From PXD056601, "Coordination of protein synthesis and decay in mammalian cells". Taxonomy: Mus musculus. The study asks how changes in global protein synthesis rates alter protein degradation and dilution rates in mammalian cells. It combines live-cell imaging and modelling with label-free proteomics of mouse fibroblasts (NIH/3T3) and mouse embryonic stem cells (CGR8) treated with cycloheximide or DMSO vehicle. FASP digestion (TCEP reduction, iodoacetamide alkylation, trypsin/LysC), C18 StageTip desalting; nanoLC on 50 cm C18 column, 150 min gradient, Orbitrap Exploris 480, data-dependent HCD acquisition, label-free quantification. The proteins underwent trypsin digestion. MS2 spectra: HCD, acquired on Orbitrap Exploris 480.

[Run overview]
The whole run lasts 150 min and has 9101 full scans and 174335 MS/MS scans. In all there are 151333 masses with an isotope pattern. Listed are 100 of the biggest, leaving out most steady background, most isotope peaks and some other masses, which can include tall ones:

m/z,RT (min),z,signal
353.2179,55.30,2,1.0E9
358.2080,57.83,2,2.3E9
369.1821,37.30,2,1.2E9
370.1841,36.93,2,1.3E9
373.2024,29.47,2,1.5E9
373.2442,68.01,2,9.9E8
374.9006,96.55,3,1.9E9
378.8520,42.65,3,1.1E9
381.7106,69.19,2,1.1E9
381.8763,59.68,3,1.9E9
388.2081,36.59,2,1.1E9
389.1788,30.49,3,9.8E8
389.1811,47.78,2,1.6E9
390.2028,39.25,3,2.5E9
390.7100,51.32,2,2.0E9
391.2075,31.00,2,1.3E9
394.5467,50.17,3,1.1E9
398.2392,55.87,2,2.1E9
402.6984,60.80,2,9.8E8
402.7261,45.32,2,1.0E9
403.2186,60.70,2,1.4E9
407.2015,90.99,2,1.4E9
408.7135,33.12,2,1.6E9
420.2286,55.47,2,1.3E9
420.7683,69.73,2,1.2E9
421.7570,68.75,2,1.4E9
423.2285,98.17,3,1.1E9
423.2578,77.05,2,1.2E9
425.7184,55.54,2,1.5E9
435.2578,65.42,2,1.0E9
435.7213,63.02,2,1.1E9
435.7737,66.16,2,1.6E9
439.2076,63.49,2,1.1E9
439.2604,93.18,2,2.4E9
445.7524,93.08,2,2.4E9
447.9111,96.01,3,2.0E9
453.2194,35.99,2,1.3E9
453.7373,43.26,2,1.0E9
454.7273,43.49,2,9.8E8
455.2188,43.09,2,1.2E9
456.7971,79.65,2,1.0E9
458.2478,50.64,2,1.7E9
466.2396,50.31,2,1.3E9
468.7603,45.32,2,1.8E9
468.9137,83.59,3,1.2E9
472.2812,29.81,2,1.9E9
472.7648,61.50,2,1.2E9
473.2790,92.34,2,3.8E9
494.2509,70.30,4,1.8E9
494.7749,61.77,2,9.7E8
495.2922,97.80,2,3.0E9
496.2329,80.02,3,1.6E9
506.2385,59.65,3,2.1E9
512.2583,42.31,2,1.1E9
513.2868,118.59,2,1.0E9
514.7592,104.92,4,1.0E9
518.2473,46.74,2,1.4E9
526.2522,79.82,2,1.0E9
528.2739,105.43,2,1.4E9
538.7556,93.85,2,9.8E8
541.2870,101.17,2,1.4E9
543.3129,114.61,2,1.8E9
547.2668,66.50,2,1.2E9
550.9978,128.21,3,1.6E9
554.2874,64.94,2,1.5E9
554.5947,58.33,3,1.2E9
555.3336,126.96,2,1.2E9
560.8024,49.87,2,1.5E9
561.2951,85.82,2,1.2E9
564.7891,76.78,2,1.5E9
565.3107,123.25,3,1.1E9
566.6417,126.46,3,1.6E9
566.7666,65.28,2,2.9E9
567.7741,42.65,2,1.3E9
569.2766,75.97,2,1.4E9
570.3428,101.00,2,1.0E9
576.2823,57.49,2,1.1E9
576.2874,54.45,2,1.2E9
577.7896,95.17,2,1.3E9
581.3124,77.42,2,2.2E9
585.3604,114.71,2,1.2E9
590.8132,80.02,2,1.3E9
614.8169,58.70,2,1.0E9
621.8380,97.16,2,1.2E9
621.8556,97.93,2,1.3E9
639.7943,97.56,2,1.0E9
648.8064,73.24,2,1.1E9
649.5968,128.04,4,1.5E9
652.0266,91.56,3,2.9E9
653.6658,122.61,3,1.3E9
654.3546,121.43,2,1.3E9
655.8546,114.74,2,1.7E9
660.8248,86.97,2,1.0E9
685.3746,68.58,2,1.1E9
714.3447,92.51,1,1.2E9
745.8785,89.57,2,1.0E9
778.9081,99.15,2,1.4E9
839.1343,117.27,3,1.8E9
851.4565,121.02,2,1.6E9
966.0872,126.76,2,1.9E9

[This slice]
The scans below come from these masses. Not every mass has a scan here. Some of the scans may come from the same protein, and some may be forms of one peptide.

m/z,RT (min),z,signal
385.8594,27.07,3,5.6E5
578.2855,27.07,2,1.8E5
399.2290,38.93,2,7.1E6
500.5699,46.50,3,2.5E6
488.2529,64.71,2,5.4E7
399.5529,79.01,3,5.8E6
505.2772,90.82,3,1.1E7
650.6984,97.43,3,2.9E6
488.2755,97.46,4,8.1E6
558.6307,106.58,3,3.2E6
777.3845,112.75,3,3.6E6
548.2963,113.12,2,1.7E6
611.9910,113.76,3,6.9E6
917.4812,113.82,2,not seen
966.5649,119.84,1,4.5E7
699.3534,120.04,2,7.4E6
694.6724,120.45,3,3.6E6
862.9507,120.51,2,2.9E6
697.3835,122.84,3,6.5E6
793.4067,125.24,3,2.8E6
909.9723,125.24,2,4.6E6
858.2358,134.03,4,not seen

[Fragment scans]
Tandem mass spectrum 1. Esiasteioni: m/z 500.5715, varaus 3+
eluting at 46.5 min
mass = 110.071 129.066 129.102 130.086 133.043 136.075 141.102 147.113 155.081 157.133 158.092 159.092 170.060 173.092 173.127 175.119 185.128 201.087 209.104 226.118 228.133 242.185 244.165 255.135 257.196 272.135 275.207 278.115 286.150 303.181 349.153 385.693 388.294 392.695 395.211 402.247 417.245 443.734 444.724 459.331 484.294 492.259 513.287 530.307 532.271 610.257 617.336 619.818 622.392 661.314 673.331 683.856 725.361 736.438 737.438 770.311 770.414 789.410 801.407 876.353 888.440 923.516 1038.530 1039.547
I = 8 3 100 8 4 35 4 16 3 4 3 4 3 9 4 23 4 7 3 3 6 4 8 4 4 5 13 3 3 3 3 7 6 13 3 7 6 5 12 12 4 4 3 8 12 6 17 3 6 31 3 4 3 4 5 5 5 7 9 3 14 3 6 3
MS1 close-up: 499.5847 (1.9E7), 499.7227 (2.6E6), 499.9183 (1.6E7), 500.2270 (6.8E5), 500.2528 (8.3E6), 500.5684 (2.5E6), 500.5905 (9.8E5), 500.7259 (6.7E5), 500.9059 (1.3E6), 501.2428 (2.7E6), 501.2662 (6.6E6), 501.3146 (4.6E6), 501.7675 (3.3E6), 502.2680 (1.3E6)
Peaks accounted for: {"y1": 175.119, "y2": 303.181, "y3": 402.247, "y4": 530.307, "y5": 617.336, "b6": 610.257, "y1-NH3": 158.092, "y2-NH3": 286.150, "Imm-H": 110.071, "Imm-C(cam)": 133.043}
Proposed sequence: SNAHAEC[Carbamidomethyl]LSQVQR, secure
Protein: Origin recognition complex subunit 4 (Orc4, O88708)
Apparently also in the isolation window: MKAEDGENYAIKK (3+), giving y1 147.113, y2 275.207, y3 388.294, y4 459.331, y5 622.392, y6 736.438

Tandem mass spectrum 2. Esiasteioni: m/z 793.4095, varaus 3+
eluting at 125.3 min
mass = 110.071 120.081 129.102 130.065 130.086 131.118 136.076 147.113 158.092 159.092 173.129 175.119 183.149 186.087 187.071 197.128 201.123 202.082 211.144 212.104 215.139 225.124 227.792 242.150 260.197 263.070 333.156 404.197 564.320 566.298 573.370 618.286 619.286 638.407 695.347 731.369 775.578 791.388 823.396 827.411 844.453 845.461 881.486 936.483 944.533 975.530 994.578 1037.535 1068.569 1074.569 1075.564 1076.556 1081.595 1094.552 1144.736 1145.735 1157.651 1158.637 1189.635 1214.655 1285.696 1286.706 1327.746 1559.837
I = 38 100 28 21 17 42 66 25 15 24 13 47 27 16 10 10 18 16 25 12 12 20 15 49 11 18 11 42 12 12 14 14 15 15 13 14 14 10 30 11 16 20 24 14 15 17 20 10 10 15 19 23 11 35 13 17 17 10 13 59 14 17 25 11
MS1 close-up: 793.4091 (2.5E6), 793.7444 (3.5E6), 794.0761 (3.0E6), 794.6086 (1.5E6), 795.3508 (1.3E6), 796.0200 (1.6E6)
Peaks accounted for: {"y1": 147.113, "y2": 260.197, "y5": 638.407, "y7": 881.486, "y8": 994.578, "y9": 1157.651, "y10": 1214.655, "y11": 1327.746, "y13": 1559.837, "b2": 242.150, "y1-H2O": 129.102, "y1-NH3": 130.086, "b2-NH3": 225.124, "Imm-H": 110.071, "Imm-F": 120.081, "Imm-Y": 136.076}
Proposed sequence: IQNSASAFTMLGYLNEHLQLK, secure
Protein: Superkiller complex protein 3 (Skic3, F8VPK0)

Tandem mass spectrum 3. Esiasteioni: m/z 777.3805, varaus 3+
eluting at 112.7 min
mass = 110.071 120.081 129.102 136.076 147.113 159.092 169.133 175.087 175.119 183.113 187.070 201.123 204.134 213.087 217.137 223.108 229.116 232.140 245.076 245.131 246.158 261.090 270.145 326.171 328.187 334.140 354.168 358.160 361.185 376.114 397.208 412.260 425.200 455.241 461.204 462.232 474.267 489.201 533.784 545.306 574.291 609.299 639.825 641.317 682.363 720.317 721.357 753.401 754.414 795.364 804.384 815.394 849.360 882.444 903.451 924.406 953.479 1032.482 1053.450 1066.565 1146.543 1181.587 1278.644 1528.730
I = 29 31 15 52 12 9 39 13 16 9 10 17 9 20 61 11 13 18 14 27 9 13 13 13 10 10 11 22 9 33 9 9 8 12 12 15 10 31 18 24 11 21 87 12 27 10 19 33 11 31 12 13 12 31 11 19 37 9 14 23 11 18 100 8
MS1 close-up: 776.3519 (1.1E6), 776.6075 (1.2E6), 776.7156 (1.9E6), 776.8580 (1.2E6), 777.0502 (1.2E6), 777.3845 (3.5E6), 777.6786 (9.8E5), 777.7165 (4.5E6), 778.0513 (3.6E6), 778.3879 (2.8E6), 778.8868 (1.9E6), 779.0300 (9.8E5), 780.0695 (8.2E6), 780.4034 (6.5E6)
Peaks accounted for: {"y1": 175.119, "y2": 232.140, "y3": 361.185, "y4": 474.267, "y5": 545.306, "y6": 682.363, "y7": 753.401, "y8": 882.444, "y9": 953.479, "y10": 1066.565, "y10++": 533.784, "y11": 1181.587, "y12": 1278.644, "y12++": 639.825, "y13++": 721.357, "y14": 1528.730, "y15++": 815.394, "b2": 245.131, "b4": 489.201, "a2": 217.137, "a4": 461.204, "int VT-H2O": 183.113, "int EG": 187.070, "int VT": 201.123, "int PD": 213.087, "int DL": 229.116, "int ED": 245.076, "int ME": 261.090, "int PDL": 326.171, "int DLV": 328.187, "int EDL": 358.160, "int PDLA": 397.208, "Imm-H": 110.071, "Imm-Y": 136.076}
Proposed sequence: IMEDLVTSYPDLAEAHALEGR, secure
Protein: Superkiller complex protein 3 (Skic3, F8VPK0)

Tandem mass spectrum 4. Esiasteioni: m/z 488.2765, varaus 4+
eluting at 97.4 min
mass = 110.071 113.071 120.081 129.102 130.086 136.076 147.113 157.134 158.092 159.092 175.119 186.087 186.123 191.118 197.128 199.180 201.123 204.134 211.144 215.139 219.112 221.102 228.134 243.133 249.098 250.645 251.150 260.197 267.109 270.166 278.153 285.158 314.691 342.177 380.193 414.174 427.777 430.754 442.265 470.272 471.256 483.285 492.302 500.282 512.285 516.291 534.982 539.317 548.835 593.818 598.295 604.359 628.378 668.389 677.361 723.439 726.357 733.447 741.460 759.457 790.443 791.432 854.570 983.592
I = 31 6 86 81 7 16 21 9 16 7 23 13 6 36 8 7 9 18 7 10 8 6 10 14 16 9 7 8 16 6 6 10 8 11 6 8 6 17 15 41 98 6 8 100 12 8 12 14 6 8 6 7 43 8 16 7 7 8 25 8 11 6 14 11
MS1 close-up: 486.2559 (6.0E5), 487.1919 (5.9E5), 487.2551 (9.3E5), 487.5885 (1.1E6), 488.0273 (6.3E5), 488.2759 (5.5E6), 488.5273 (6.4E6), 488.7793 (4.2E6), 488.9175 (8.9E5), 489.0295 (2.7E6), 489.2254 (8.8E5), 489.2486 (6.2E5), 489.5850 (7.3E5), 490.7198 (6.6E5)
Peaks accounted for: {"y1": 175.119, "y4": 500.282, "y4++": 250.645, "y5": 628.378, "y5++": 314.691, "y6": 741.460, "y7++": 427.777, "y8": 983.592, "y8++": 492.302, "y9++": 548.835, "y12++": 733.447, "y13+++": 534.982, "b2": 219.112, "b5": 598.295, "b6": 726.357, "y1-NH3": 158.092, "y10-NH3++": 604.359, "y11-NH3++": 668.389, "a2": 191.118, "int PV": 197.128, "int LE-CO": 215.139, "int LE": 243.133, "int EH-H2O": 249.098, "int HL": 251.150, "int EH": 267.109, "int EHL": 380.193, "int FEH": 414.174, "Imm-H": 110.071, "Imm-F": 120.081}
Proposed sequence: AFEHLQQLELIKPVER, secure
Protein: Origin recognition complex subunit 4 (Orc4, O88708)

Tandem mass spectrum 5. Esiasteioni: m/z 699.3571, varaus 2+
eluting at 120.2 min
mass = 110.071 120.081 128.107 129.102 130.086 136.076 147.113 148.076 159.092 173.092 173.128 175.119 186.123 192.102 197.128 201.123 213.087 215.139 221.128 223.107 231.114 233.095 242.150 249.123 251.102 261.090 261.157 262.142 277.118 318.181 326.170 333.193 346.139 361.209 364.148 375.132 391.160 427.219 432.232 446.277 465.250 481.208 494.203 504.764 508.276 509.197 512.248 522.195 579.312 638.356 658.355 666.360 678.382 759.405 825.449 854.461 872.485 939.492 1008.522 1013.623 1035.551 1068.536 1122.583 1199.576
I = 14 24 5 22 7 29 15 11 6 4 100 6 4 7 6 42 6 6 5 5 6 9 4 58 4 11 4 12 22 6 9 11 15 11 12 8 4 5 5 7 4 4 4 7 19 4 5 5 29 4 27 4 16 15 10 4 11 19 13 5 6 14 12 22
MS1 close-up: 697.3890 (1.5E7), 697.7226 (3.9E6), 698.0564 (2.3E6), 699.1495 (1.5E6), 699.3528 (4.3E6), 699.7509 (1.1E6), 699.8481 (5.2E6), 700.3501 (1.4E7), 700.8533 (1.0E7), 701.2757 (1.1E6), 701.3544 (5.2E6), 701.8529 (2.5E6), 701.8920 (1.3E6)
Peaks accounted for: {"y1": 147.113, "y6": 638.356, "y9": 1008.522, "y9++": 504.764, "b2": 277.118, "y1-H2O": 129.102, "y1-NH3": 130.086, "a2": 249.123, "Imm-F": 120.081}
Proposed sequence: EFIPC[Carbamidomethyl]IFSSGIK, uncertain
Protein: Nucleolar pre-ribosomal-associated protein 1 (Urb1, Q571H0), if the peptide is right

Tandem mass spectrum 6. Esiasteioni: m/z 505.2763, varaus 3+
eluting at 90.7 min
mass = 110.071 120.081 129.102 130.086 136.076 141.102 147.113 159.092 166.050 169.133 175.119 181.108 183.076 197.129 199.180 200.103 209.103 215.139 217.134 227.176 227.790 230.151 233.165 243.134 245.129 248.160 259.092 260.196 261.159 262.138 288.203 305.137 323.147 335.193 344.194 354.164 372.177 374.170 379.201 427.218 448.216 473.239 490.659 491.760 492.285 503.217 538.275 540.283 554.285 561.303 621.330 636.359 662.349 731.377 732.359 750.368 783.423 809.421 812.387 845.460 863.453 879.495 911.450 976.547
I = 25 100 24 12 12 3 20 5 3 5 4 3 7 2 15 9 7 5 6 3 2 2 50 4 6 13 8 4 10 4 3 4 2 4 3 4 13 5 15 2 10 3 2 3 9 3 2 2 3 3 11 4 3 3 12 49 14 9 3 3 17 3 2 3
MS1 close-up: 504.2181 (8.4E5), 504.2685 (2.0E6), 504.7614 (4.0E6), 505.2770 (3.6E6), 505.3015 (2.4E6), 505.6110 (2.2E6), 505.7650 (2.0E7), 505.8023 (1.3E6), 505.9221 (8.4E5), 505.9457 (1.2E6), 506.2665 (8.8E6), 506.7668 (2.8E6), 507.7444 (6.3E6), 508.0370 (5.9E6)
Peaks accounted for: {"y1": 147.113, "y2": 260.196, "y7": 879.495, "y8": 976.547, "b2": 209.103, "b3": 323.147, "b5": 538.275, "b8": 911.450, "b10++": 554.285, "y1-H2O": 129.102, "y1-NH3": 130.086, "b3-H2O": 305.137, "a2": 181.108, "int VPF": 344.194, "int PFE": 374.170, "int PFEV": 473.239, "Imm-H": 110.071, "Imm-F": 120.081}
Proposed sequence: HANSKPFEVPFLK, secure
Protein: ADP-sugar pyrophosphatase (Nudt5, Q9JKX6)
Apparently also in the isolation window: AQFTIWDK (2+), giving b2 200.103, y2 262.138, b4 448.216, b5 561.303, y5 662.349, y6 809.421

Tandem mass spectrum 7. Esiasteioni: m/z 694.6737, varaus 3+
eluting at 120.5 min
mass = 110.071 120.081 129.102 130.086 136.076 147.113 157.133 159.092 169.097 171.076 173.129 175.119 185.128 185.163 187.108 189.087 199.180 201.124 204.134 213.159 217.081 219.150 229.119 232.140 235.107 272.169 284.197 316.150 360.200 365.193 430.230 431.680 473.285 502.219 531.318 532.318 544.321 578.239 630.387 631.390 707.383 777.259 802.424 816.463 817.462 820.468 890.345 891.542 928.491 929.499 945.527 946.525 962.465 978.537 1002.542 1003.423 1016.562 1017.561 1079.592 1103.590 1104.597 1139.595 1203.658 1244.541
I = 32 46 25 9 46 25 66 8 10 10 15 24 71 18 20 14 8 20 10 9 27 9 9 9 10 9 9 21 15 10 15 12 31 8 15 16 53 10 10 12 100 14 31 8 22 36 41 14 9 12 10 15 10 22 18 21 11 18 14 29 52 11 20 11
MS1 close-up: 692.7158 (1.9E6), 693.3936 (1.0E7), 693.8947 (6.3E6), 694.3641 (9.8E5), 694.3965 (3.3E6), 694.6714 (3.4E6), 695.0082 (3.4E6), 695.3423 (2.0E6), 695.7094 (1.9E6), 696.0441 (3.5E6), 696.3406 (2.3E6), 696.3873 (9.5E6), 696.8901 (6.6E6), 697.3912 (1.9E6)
Peaks accounted for: {"y1": 175.119, "y2": 232.140, "y3": 360.200, "y4": 473.285, "y5": 544.321, "y6": 707.383, "y7": 820.468, "y9": 978.537, "y10": 1079.592, "b6": 777.259, "b7": 890.345, "b8": 1003.423, "b8++": 502.219, "b11-H2O": 1244.541, "Imm-H": 110.071, "Imm-Y": 136.076}
Proposed sequence: NDYHSC[Carbamidomethyl]LLTSAIYALQGR, secure
Protein: a variant or close relative of Superkiller complex protein 3 (Skic3, F8VPK0)
Apparently also in the isolation window: ALVSAQWVAEALK (2+), giving y1 147.113, b2 185.128, b3 284.197, y5 531.318, y6 630.387, y7 816.463

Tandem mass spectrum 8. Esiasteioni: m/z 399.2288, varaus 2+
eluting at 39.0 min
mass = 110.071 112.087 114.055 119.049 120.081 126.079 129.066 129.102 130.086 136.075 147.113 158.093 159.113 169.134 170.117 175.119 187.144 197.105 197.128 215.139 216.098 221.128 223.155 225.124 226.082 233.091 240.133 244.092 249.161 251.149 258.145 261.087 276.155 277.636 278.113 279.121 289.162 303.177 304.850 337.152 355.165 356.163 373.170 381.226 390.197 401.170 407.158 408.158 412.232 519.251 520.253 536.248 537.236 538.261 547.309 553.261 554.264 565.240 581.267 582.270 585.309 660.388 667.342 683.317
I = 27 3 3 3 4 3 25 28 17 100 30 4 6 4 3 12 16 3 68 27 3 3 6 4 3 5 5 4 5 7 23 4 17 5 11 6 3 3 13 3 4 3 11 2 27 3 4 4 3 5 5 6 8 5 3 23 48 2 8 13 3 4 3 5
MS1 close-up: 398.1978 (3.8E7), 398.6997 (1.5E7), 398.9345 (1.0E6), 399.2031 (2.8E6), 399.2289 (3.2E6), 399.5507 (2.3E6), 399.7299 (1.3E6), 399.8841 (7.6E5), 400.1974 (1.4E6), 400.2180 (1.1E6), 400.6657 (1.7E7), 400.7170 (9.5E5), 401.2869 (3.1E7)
Peaks accounted for: {"y1": 147.113, "y5": 547.309, "y6": 660.388, "b2": 251.149, "b5": 538.261, "y1-H2O": 129.102, "y1-NH3": 130.086, "b5-H2O": 520.253, "a2": 223.155, "Imm-H": 110.071}
Proposed sequence: HLTEGLK, probable
Protein: Superkiller complex protein 3 (Skic3, F8VPK0)

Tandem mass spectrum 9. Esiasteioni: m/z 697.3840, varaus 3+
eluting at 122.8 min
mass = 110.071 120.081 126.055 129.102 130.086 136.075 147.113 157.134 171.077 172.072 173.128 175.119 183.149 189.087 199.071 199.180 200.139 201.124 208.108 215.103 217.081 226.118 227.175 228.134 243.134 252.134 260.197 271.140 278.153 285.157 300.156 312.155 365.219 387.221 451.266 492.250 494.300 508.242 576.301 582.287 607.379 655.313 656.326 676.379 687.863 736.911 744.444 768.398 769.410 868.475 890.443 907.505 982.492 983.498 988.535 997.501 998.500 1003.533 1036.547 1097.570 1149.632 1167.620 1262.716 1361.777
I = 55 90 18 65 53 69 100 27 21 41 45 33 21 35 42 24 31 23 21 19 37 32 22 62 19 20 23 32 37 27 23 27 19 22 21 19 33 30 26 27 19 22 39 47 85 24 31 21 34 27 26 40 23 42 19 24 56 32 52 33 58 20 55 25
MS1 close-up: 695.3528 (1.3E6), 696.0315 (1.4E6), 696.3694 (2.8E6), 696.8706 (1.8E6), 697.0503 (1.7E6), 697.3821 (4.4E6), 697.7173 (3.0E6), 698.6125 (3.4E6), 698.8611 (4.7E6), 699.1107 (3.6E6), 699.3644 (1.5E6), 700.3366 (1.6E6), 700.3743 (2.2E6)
Peaks accounted for: {"y1": 147.113, "y6": 576.301, "y10": 988.535, "b4": 451.266, "b6": 676.379, "b7++": 387.221, "b9": 1003.533, "y1-H2O": 129.102, "y1-NH3": 130.086, "y17-NH3++": 868.475, "Imm-H": 110.071}
Proposed sequence: SHILPQPMVVADLLGDSAVK, probable
Protein: Nucleolar pre-ribosomal-associated protein 1 (Urb1, Q571H0)
Apparently also in the isolation window: ESIGNVQVLLEYHIAYLK (3+), giving b2 217.081, y2 260.197, y4 494.300, y5 607.379, y6 744.444, y7 907.505, y8 1036.547, y9 1149.632, y10 1262.716, y11 1361.777

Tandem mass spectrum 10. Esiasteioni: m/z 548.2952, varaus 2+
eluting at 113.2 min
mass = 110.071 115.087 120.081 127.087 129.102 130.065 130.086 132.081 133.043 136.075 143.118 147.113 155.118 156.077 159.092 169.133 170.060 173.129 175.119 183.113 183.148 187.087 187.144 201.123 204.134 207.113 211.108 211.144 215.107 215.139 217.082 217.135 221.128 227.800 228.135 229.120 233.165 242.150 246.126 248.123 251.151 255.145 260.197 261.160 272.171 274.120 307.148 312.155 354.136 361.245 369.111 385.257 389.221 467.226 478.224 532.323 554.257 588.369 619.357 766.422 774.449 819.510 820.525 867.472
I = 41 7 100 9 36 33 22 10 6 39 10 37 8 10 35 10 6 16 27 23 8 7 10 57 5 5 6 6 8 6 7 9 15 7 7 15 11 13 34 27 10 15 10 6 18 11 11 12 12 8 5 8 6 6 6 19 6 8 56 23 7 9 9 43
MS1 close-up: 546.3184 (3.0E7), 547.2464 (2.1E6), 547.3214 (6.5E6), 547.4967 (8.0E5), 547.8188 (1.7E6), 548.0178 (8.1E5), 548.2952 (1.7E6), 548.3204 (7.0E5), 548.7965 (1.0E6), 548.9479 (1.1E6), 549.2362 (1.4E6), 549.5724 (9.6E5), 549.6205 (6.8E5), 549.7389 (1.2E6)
Peaks accounted for: {"y1": 175.119, "y2": 272.171, "y3": 385.257, "y4": 532.323, "y5": 619.357, "y6": 766.422, "y7": 867.472, "b2": 229.120, "y2-NH3": 255.145, "b2-H2O": 211.108, "b3-H2O": 312.155, "a2": 201.123, "Imm-F": 120.081}
Proposed sequence: EVTFSFLPR, secure
Protein: Nucleolar pre-ribosomal-associated protein 1 (Urb1, Q571H0)
Apparently also in the isolation window: TDHLSWEWNLTIK (3+), giving y1 147.113, b2 217.082, y2 260.197, y3 361.245, b4 467.226, b5 554.257, y5 588.369, y6 774.449

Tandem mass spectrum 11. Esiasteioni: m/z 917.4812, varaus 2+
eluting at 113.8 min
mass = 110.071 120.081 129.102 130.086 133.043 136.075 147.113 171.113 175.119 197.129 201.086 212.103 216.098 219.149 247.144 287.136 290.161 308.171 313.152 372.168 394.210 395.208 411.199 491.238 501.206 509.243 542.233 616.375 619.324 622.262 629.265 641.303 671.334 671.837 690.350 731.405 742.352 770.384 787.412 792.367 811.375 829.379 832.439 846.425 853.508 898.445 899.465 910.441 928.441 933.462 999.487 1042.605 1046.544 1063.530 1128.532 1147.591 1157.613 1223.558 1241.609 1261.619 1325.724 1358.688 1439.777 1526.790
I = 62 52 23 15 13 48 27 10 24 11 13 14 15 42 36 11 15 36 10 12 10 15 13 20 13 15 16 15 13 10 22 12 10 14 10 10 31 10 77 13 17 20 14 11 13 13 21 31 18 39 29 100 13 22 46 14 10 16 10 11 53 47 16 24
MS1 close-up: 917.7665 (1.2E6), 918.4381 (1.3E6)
Peaks accounted for: {"y1": 175.119, "y9": 1042.605, "y10": 1157.613, "y12": 1325.724, "y13": 1439.777, "y14": 1526.790, "y15++": 832.439, "b2": 171.113, "b3": 308.171, "b4": 395.208, "b5": 509.243, "b8": 792.367, "b3-H2O": 290.161, "b5-H2O": 491.238, "b12-H2O": 1241.609, "Imm-H": 110.071}
Proposed sequence: AVHSNPADPALWSLLSR, probable
Protein: Superkiller complex protein 3 (Skic3, F8VPK0)
Apparently also in the isolation window: AYHEQLSVAEITNAC[Carbamidomethyl]FEPANQMVK (3+), giving y1 147.113, b3 372.168, y5 619.324, b5 629.265, b6 742.352, y7 787.412, b9 999.487, y9 1063.530, b10 1128.532, y10 1223.558

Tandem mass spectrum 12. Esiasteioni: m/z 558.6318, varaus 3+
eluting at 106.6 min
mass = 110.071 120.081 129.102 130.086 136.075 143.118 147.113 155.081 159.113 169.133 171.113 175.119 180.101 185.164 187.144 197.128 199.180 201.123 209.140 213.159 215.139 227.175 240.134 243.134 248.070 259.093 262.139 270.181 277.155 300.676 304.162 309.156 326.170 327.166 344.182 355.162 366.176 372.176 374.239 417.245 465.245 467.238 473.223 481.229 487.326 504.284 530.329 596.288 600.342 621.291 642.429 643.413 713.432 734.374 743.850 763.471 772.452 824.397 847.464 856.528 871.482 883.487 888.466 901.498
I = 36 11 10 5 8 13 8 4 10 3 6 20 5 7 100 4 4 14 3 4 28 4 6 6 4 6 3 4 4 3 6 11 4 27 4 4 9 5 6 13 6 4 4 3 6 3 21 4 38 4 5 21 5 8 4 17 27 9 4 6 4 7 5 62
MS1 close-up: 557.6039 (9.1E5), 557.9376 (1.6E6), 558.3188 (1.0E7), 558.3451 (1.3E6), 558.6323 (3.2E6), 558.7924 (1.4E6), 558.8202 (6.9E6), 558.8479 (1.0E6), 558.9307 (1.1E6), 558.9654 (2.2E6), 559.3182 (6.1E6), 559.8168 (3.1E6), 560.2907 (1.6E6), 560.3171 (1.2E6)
Peaks accounted for: {"y1": 175.119, "y5": 600.342, "y5++": 300.676, "y6": 713.432, "b3": 366.176, "b4": 465.245, "b7": 824.397, "b8++": 481.229, "a2": 201.123, "Imm-H": 110.071}
Proposed sequence: DLHVLMDHLPNTLR, probable
Protein: Nucleolar pre-ribosomal-associated protein 1 (Urb1, Q571H0)
Apparently also in the isolation window: TLEEILLER (2+), giving b2 215.139, y2 304.162, b3 344.182, y3 417.245, b4 473.223, y4 530.329, y5 643.413, y6 772.452, y7 901.498

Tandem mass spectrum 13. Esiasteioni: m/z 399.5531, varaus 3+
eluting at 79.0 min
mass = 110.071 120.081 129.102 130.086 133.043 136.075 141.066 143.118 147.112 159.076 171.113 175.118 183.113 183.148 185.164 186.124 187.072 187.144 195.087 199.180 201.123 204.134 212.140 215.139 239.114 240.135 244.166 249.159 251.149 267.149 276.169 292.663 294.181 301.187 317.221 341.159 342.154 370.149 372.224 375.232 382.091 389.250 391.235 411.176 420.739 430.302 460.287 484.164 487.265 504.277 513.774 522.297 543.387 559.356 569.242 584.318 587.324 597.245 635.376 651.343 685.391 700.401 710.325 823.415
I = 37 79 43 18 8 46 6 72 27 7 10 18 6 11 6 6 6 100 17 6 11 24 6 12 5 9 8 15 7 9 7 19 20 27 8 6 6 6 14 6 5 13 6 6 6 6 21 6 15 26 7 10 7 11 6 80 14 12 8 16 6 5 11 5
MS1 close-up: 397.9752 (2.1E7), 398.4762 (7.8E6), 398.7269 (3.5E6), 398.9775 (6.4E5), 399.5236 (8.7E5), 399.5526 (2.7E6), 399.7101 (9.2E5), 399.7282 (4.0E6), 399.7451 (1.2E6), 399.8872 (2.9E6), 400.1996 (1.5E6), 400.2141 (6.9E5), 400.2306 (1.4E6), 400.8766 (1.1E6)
Peaks accounted for: {"y1": 147.112, "y2": 204.134, "y3": 317.221, "y4": 430.302, "y5": 543.387, "y7++": 420.739, "y9++": 513.774, "b2": 171.113, "y1-H2O": 129.102, "y1-NH3": 130.086, "y2-H2O": 186.124, "a2": 143.118, "int GEC[Carbamidomethyl]H": 484.164, "Imm-H": 110.071, "Imm-C(cam)": 133.043}
Proposed sequence: GLGEC[Carbamidomethyl]HLLLGK, secure
Protein: Superkiller complex protein 3 (Skic3, F8VPK0)

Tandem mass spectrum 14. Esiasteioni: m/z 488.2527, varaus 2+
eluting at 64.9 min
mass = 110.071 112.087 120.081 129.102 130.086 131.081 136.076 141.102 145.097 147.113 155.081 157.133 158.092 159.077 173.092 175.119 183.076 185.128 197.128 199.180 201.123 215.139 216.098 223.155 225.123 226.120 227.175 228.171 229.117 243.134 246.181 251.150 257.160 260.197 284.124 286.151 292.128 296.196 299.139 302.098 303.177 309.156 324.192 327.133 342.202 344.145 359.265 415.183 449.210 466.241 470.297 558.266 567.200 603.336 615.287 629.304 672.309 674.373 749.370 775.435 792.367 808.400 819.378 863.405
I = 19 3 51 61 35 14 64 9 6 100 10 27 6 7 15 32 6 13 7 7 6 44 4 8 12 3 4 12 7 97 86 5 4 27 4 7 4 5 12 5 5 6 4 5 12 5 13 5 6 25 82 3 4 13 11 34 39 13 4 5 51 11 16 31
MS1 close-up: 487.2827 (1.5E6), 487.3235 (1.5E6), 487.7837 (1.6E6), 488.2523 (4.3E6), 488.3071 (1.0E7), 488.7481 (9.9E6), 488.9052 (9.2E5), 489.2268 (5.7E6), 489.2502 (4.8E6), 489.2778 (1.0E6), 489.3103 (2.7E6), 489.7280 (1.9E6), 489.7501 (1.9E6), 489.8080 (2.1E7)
Peaks accounted for: {"y1": 147.113, "b5": 629.304, "y1-H2O": 129.102, "y1-NH3": 130.086, "y2-NH3": 201.123}
Proposed sequence: KEEELEAK, uncertain
Protein: Actin-associated protein FAM107A (Fam107a, Q78TU8), if the peptide is right

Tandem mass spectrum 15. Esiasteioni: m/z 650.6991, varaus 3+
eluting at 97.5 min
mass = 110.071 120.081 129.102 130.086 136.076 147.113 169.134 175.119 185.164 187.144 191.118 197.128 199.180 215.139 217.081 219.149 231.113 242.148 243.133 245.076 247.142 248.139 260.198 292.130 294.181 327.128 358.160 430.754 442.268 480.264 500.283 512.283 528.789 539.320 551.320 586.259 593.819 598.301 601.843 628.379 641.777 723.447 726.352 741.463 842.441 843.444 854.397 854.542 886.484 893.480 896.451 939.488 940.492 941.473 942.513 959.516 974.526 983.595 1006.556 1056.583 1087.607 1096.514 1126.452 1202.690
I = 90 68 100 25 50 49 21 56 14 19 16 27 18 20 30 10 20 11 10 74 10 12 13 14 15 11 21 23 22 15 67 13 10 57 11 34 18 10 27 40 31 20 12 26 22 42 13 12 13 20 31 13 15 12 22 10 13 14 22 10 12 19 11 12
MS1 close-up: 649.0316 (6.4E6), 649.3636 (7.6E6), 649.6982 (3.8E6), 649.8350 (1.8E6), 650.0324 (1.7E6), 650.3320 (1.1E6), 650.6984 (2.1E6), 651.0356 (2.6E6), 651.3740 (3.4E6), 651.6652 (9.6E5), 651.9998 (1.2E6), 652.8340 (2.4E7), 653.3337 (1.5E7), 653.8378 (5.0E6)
Same neutral mass as scan 4, at another charge and at about the same time. Recurring here: that scan's b5, b6, y1, y4, y5, y6 and y8.
Peaks accounted for: {"y1": 175.119, "y4": 500.283, "y5": 628.379, "y6": 741.463, "y7": 854.542, "y8": 983.595, "b5": 598.301, "b6": 726.352, "y6-H2O": 723.447, "a2": 191.118, "Imm-H": 110.071, "Imm-F": 120.081}
Proposed sequence: AFEHLQQLELIKPVER, secure
Protein: Origin recognition complex subunit 4 (Orc4, O88708)

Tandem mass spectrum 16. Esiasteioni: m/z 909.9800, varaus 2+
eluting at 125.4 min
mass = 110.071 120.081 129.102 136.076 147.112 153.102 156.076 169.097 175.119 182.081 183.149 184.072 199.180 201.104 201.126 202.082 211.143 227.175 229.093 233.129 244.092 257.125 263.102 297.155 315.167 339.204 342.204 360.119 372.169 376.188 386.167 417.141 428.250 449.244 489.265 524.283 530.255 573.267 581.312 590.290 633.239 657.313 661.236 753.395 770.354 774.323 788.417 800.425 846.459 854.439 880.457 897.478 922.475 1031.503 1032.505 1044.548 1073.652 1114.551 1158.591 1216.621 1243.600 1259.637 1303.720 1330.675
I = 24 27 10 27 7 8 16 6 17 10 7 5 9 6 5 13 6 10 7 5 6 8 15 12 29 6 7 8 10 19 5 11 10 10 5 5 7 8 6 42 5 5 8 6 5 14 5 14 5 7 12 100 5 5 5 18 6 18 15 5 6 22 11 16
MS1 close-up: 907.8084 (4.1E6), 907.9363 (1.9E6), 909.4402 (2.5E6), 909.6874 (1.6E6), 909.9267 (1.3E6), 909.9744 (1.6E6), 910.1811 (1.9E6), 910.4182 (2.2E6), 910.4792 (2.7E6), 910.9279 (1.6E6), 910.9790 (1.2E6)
Peaks accounted for: {"y1": 175.119, "y6": 590.290, "y8": 800.425, "y9": 897.478, "y9++": 449.244, "y10": 1044.548, "y11": 1158.591, "y12": 1259.637, "y13": 1330.675, "b2": 263.102, "b3": 376.188, "b4": 489.265, "b8": 922.475, "y6-NH3": 573.267, "y9-NH3": 880.457, "int PL-CO": 183.149, "int LL-CO": 199.180, "int PL": 211.143, "int LL": 227.175, "int DLL": 342.204, "Imm-F": 120.081}
Proposed sequence: FDLLATNFPPLPGSSSR, probable
Protein: La-related protein 4 (Larp4, Q8BWW4)

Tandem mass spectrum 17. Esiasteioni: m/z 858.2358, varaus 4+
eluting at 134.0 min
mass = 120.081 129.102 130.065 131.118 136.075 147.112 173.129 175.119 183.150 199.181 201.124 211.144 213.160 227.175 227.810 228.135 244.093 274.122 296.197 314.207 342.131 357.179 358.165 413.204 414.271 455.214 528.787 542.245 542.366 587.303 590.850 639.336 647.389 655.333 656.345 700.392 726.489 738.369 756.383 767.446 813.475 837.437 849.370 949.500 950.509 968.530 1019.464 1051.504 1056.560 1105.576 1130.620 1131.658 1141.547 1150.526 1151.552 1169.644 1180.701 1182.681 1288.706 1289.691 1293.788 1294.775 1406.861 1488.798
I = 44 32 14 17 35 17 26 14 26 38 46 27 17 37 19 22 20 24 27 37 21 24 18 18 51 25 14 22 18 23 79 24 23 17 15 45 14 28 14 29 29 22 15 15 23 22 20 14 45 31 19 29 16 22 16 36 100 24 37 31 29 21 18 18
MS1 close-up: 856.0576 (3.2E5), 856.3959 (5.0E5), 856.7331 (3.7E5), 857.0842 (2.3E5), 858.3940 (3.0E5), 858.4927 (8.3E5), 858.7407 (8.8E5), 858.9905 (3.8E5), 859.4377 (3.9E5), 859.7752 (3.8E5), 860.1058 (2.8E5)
Peaks accounted for: {"y1": 147.112, "y4": 414.271, "y5": 542.366, "y7": 726.489, "y11": 1180.701, "y11++": 590.850, "y12": 1293.788, "y12++": 647.389, "y13": 1406.861, "b5": 587.303, "b6": 700.392, "b7": 813.475, "b9": 1056.560, "b9++": 528.787, "b10": 1169.644, "y1-H2O": 129.102, "int LTV-H2O": 296.197, "int LTV": 314.207, "int PED": 342.131, "int LNE": 357.179, "int PSVE": 413.204, "int LPED": 455.214, "int PSVEE": 542.245, "int PEDIAL": 639.336, "int PSVEEL": 655.333}
Proposed sequence: TKDELLLNELPSVEELTVILPEDIALKPLGK, probable
Protein: H/ACA ribonucleoprotein complex non-core subunit NAF1 (Naf1, Q3UMQ8)

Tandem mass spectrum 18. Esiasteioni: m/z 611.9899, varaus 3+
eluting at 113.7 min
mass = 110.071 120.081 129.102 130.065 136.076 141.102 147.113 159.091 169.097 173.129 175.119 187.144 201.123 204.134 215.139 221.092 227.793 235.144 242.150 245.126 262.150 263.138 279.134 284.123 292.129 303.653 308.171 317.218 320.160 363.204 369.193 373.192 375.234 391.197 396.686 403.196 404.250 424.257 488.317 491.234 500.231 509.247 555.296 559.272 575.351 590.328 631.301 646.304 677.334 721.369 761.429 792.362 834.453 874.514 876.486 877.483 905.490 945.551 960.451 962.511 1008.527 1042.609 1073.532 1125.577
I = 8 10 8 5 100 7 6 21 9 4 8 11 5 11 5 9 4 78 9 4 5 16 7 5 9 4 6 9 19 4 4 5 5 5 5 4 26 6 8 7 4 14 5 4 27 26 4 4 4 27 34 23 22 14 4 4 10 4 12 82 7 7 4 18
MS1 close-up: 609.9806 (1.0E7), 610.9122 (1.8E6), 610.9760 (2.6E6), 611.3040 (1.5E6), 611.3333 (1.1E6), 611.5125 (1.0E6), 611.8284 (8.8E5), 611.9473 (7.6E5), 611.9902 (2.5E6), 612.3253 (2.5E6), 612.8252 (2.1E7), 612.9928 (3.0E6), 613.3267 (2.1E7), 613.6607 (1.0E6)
The same neutral mass as scan 11, in a different charge state and at about the same time. The peaks in common include scan 11's b3, b5, b8, y1 and y9.
Peaks accounted for: {"y1": 175.119, "y2": 262.150, "y3": 375.234, "y4": 488.317, "y5": 575.351, "y6": 761.429, "y7": 874.514, "y8": 945.551, "y9": 1042.609, "b3": 308.171, "b5": 509.247, "b6++": 303.653, "b7": 677.334, "b8": 792.362, "b8++": 396.686, "b10": 960.451, "b11": 1073.532, "y2-NH3": 245.126, "b5-H2O": 491.234, "b14-H2O++": 721.369, "int PAD": 284.123, "int PALWS": 555.296, "Imm-H": 110.071, "Imm-W": 159.091}
Proposed sequence: AVHSNPADPALWSLLSR, secure
Protein: Superkiller complex protein 3 (Skic3, F8VPK0)
Apparently also in the isolation window: VYGALMWSLGK (2+), giving y1 147.113, y2 204.134, b2 263.138, y3 317.218, b3 320.160, b4 391.197, y4 404.250, y5 590.328, y7 834.453, y8 905.490, y9 962.511, y10 1125.577

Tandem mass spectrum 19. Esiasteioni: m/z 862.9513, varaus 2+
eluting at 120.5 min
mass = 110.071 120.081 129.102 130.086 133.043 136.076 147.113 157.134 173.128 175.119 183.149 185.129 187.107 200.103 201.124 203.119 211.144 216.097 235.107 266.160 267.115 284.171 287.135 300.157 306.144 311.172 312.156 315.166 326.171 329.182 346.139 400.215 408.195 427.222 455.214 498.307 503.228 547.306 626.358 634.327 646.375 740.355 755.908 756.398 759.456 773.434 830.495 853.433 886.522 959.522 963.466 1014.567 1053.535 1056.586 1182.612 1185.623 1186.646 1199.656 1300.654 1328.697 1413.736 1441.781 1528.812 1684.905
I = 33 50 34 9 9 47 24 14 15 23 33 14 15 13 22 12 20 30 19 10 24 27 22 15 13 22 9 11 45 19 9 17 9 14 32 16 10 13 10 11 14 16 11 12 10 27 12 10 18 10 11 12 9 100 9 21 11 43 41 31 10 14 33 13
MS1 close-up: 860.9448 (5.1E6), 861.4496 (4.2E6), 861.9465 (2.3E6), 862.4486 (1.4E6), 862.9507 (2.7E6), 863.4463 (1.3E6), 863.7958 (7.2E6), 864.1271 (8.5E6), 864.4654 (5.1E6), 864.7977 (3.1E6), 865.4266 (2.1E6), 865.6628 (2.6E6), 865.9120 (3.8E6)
Peaks accounted for: {"y1": 175.119, "y4": 547.306, "y5": 646.375, "y6": 759.456, "y7": 830.495, "y8": 959.522, "y9": 1056.586, "y10": 1185.623, "y11": 1300.654, "y12": 1413.736, "y13++": 755.908, "b3": 312.156, "a2": 187.107, "int PLD": 326.171, "int PLDE": 455.214, "Imm-C(cam)": 133.043}
Proposed sequence: DVPLDEPEAIVVLC[Carbamidomethyl]R, secure
Protein: Nucleolar pre-ribosomal-associated protein 1 (Urb1, Q571H0)

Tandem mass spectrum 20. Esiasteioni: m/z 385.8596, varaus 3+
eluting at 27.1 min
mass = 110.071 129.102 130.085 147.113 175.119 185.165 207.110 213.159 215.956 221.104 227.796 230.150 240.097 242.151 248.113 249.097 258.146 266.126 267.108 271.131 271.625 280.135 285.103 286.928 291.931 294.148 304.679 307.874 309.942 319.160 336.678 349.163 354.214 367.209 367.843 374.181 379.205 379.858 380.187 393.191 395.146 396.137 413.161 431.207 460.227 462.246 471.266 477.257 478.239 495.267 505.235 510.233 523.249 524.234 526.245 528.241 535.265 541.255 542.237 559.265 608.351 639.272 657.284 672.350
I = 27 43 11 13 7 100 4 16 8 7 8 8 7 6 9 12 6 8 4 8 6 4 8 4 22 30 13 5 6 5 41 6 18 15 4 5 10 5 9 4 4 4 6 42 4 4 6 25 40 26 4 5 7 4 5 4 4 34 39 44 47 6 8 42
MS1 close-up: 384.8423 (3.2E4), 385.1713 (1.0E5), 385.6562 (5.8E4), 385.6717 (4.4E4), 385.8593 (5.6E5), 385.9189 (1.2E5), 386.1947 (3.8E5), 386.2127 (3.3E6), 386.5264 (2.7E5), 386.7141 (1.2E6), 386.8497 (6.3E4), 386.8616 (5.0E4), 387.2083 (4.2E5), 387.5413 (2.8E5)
Peaks accounted for: {"y1": 147.113, "y3++": 207.110, "y4": 528.241, "y5": 657.284, "y6++": 393.191, "b8++": 505.235, "y1-H2O": 129.102, "y1-NH3": 130.085, "y2-H2O": 258.146, "y4-H2O": 510.233, "y5-H2O": 639.272, "b2-H2O": 240.097, "precursor-H2O+++": 379.858, "precursor-NH3+++": 380.187, "Imm-H": 110.071}
Proposed sequence: QEIKEDHEK, probable
Protein: Nucleolar pre-ribosomal-associated protein 1 (Urb1, Q571H0)

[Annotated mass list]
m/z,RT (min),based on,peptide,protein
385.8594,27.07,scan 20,QEIKEDHEK,Urb1
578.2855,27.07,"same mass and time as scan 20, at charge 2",QEIKEDHEK,Urb1
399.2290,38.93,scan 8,HLTEGLK,Skic3
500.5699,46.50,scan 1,SNAHAEC[Carbamidomethyl]LSQVQR,Orc4
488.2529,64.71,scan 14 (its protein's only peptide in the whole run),KEEELEAK (only a guess),"Fam107a, if the peptide is right (rests on one peptide)"
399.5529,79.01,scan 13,GLGEC[Carbamidomethyl]HLLLGK,Skic3
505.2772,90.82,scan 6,HANSKPFEVPFLK,Nudt5
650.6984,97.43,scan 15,AFEHLQQLELIKPVER,Orc4
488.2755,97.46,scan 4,AFEHLQQLELIKPVER,Orc4
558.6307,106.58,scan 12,DLHVLMDHLPNTLR,Urb1
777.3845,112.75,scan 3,IMEDLVTSYPDLAEAHALEGR,Skic3
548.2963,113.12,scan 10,EVTFSFLPR,Urb1
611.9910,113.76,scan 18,AVHSNPADPALWSLLSR,Skic3
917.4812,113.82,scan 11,AVHSNPADPALWSLLSR,Skic3
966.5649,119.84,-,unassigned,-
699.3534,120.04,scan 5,EFIPC[Carbamidomethyl]IFSSGIK (only a guess),"Urb1, if the peptide is right"
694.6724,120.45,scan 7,NDYHSC[Carbamidomethyl]LLTSAIYALQGR,a variant or close relative of Skic3
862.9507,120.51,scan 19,DVPLDEPEAIVVLC[Carbamidomethyl]R,Urb1
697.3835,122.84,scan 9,SHILPQPMVVADLLGDSAVK,Urb1
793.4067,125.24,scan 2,IQNSASAFTMLGYLNEHLQLK,Skic3
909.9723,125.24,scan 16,FDLLATNFPPLPGSSSR,Larp4
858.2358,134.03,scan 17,TKDELLLNELPSVEELTVILPEDIALKPLGK,Naf1

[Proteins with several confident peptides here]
- Scans 1, 4 and 15: 2 peptides of Origin recognition complex subunit 4 (Orc4, O88708). These scans cover residues 8-20 and 372-387 of its 433 residues.
- Scans 2, 3, 7, 8, 11, 13 and 18: 6 peptides of Superkiller complex protein 3 (Skic3, F8VPK0) or of its close relatives.
- Scans 9, 10, 12, 19 and 20: 5 peptides of Nucleolar pre-ribosomal-associated protein 1 (Urb1, Q571H0). These scans cover residues 377-385, 521-529, 1334-1347, 2126-2145 and 2247-2261 of its 2274 residues. Scan 5 may belong here too.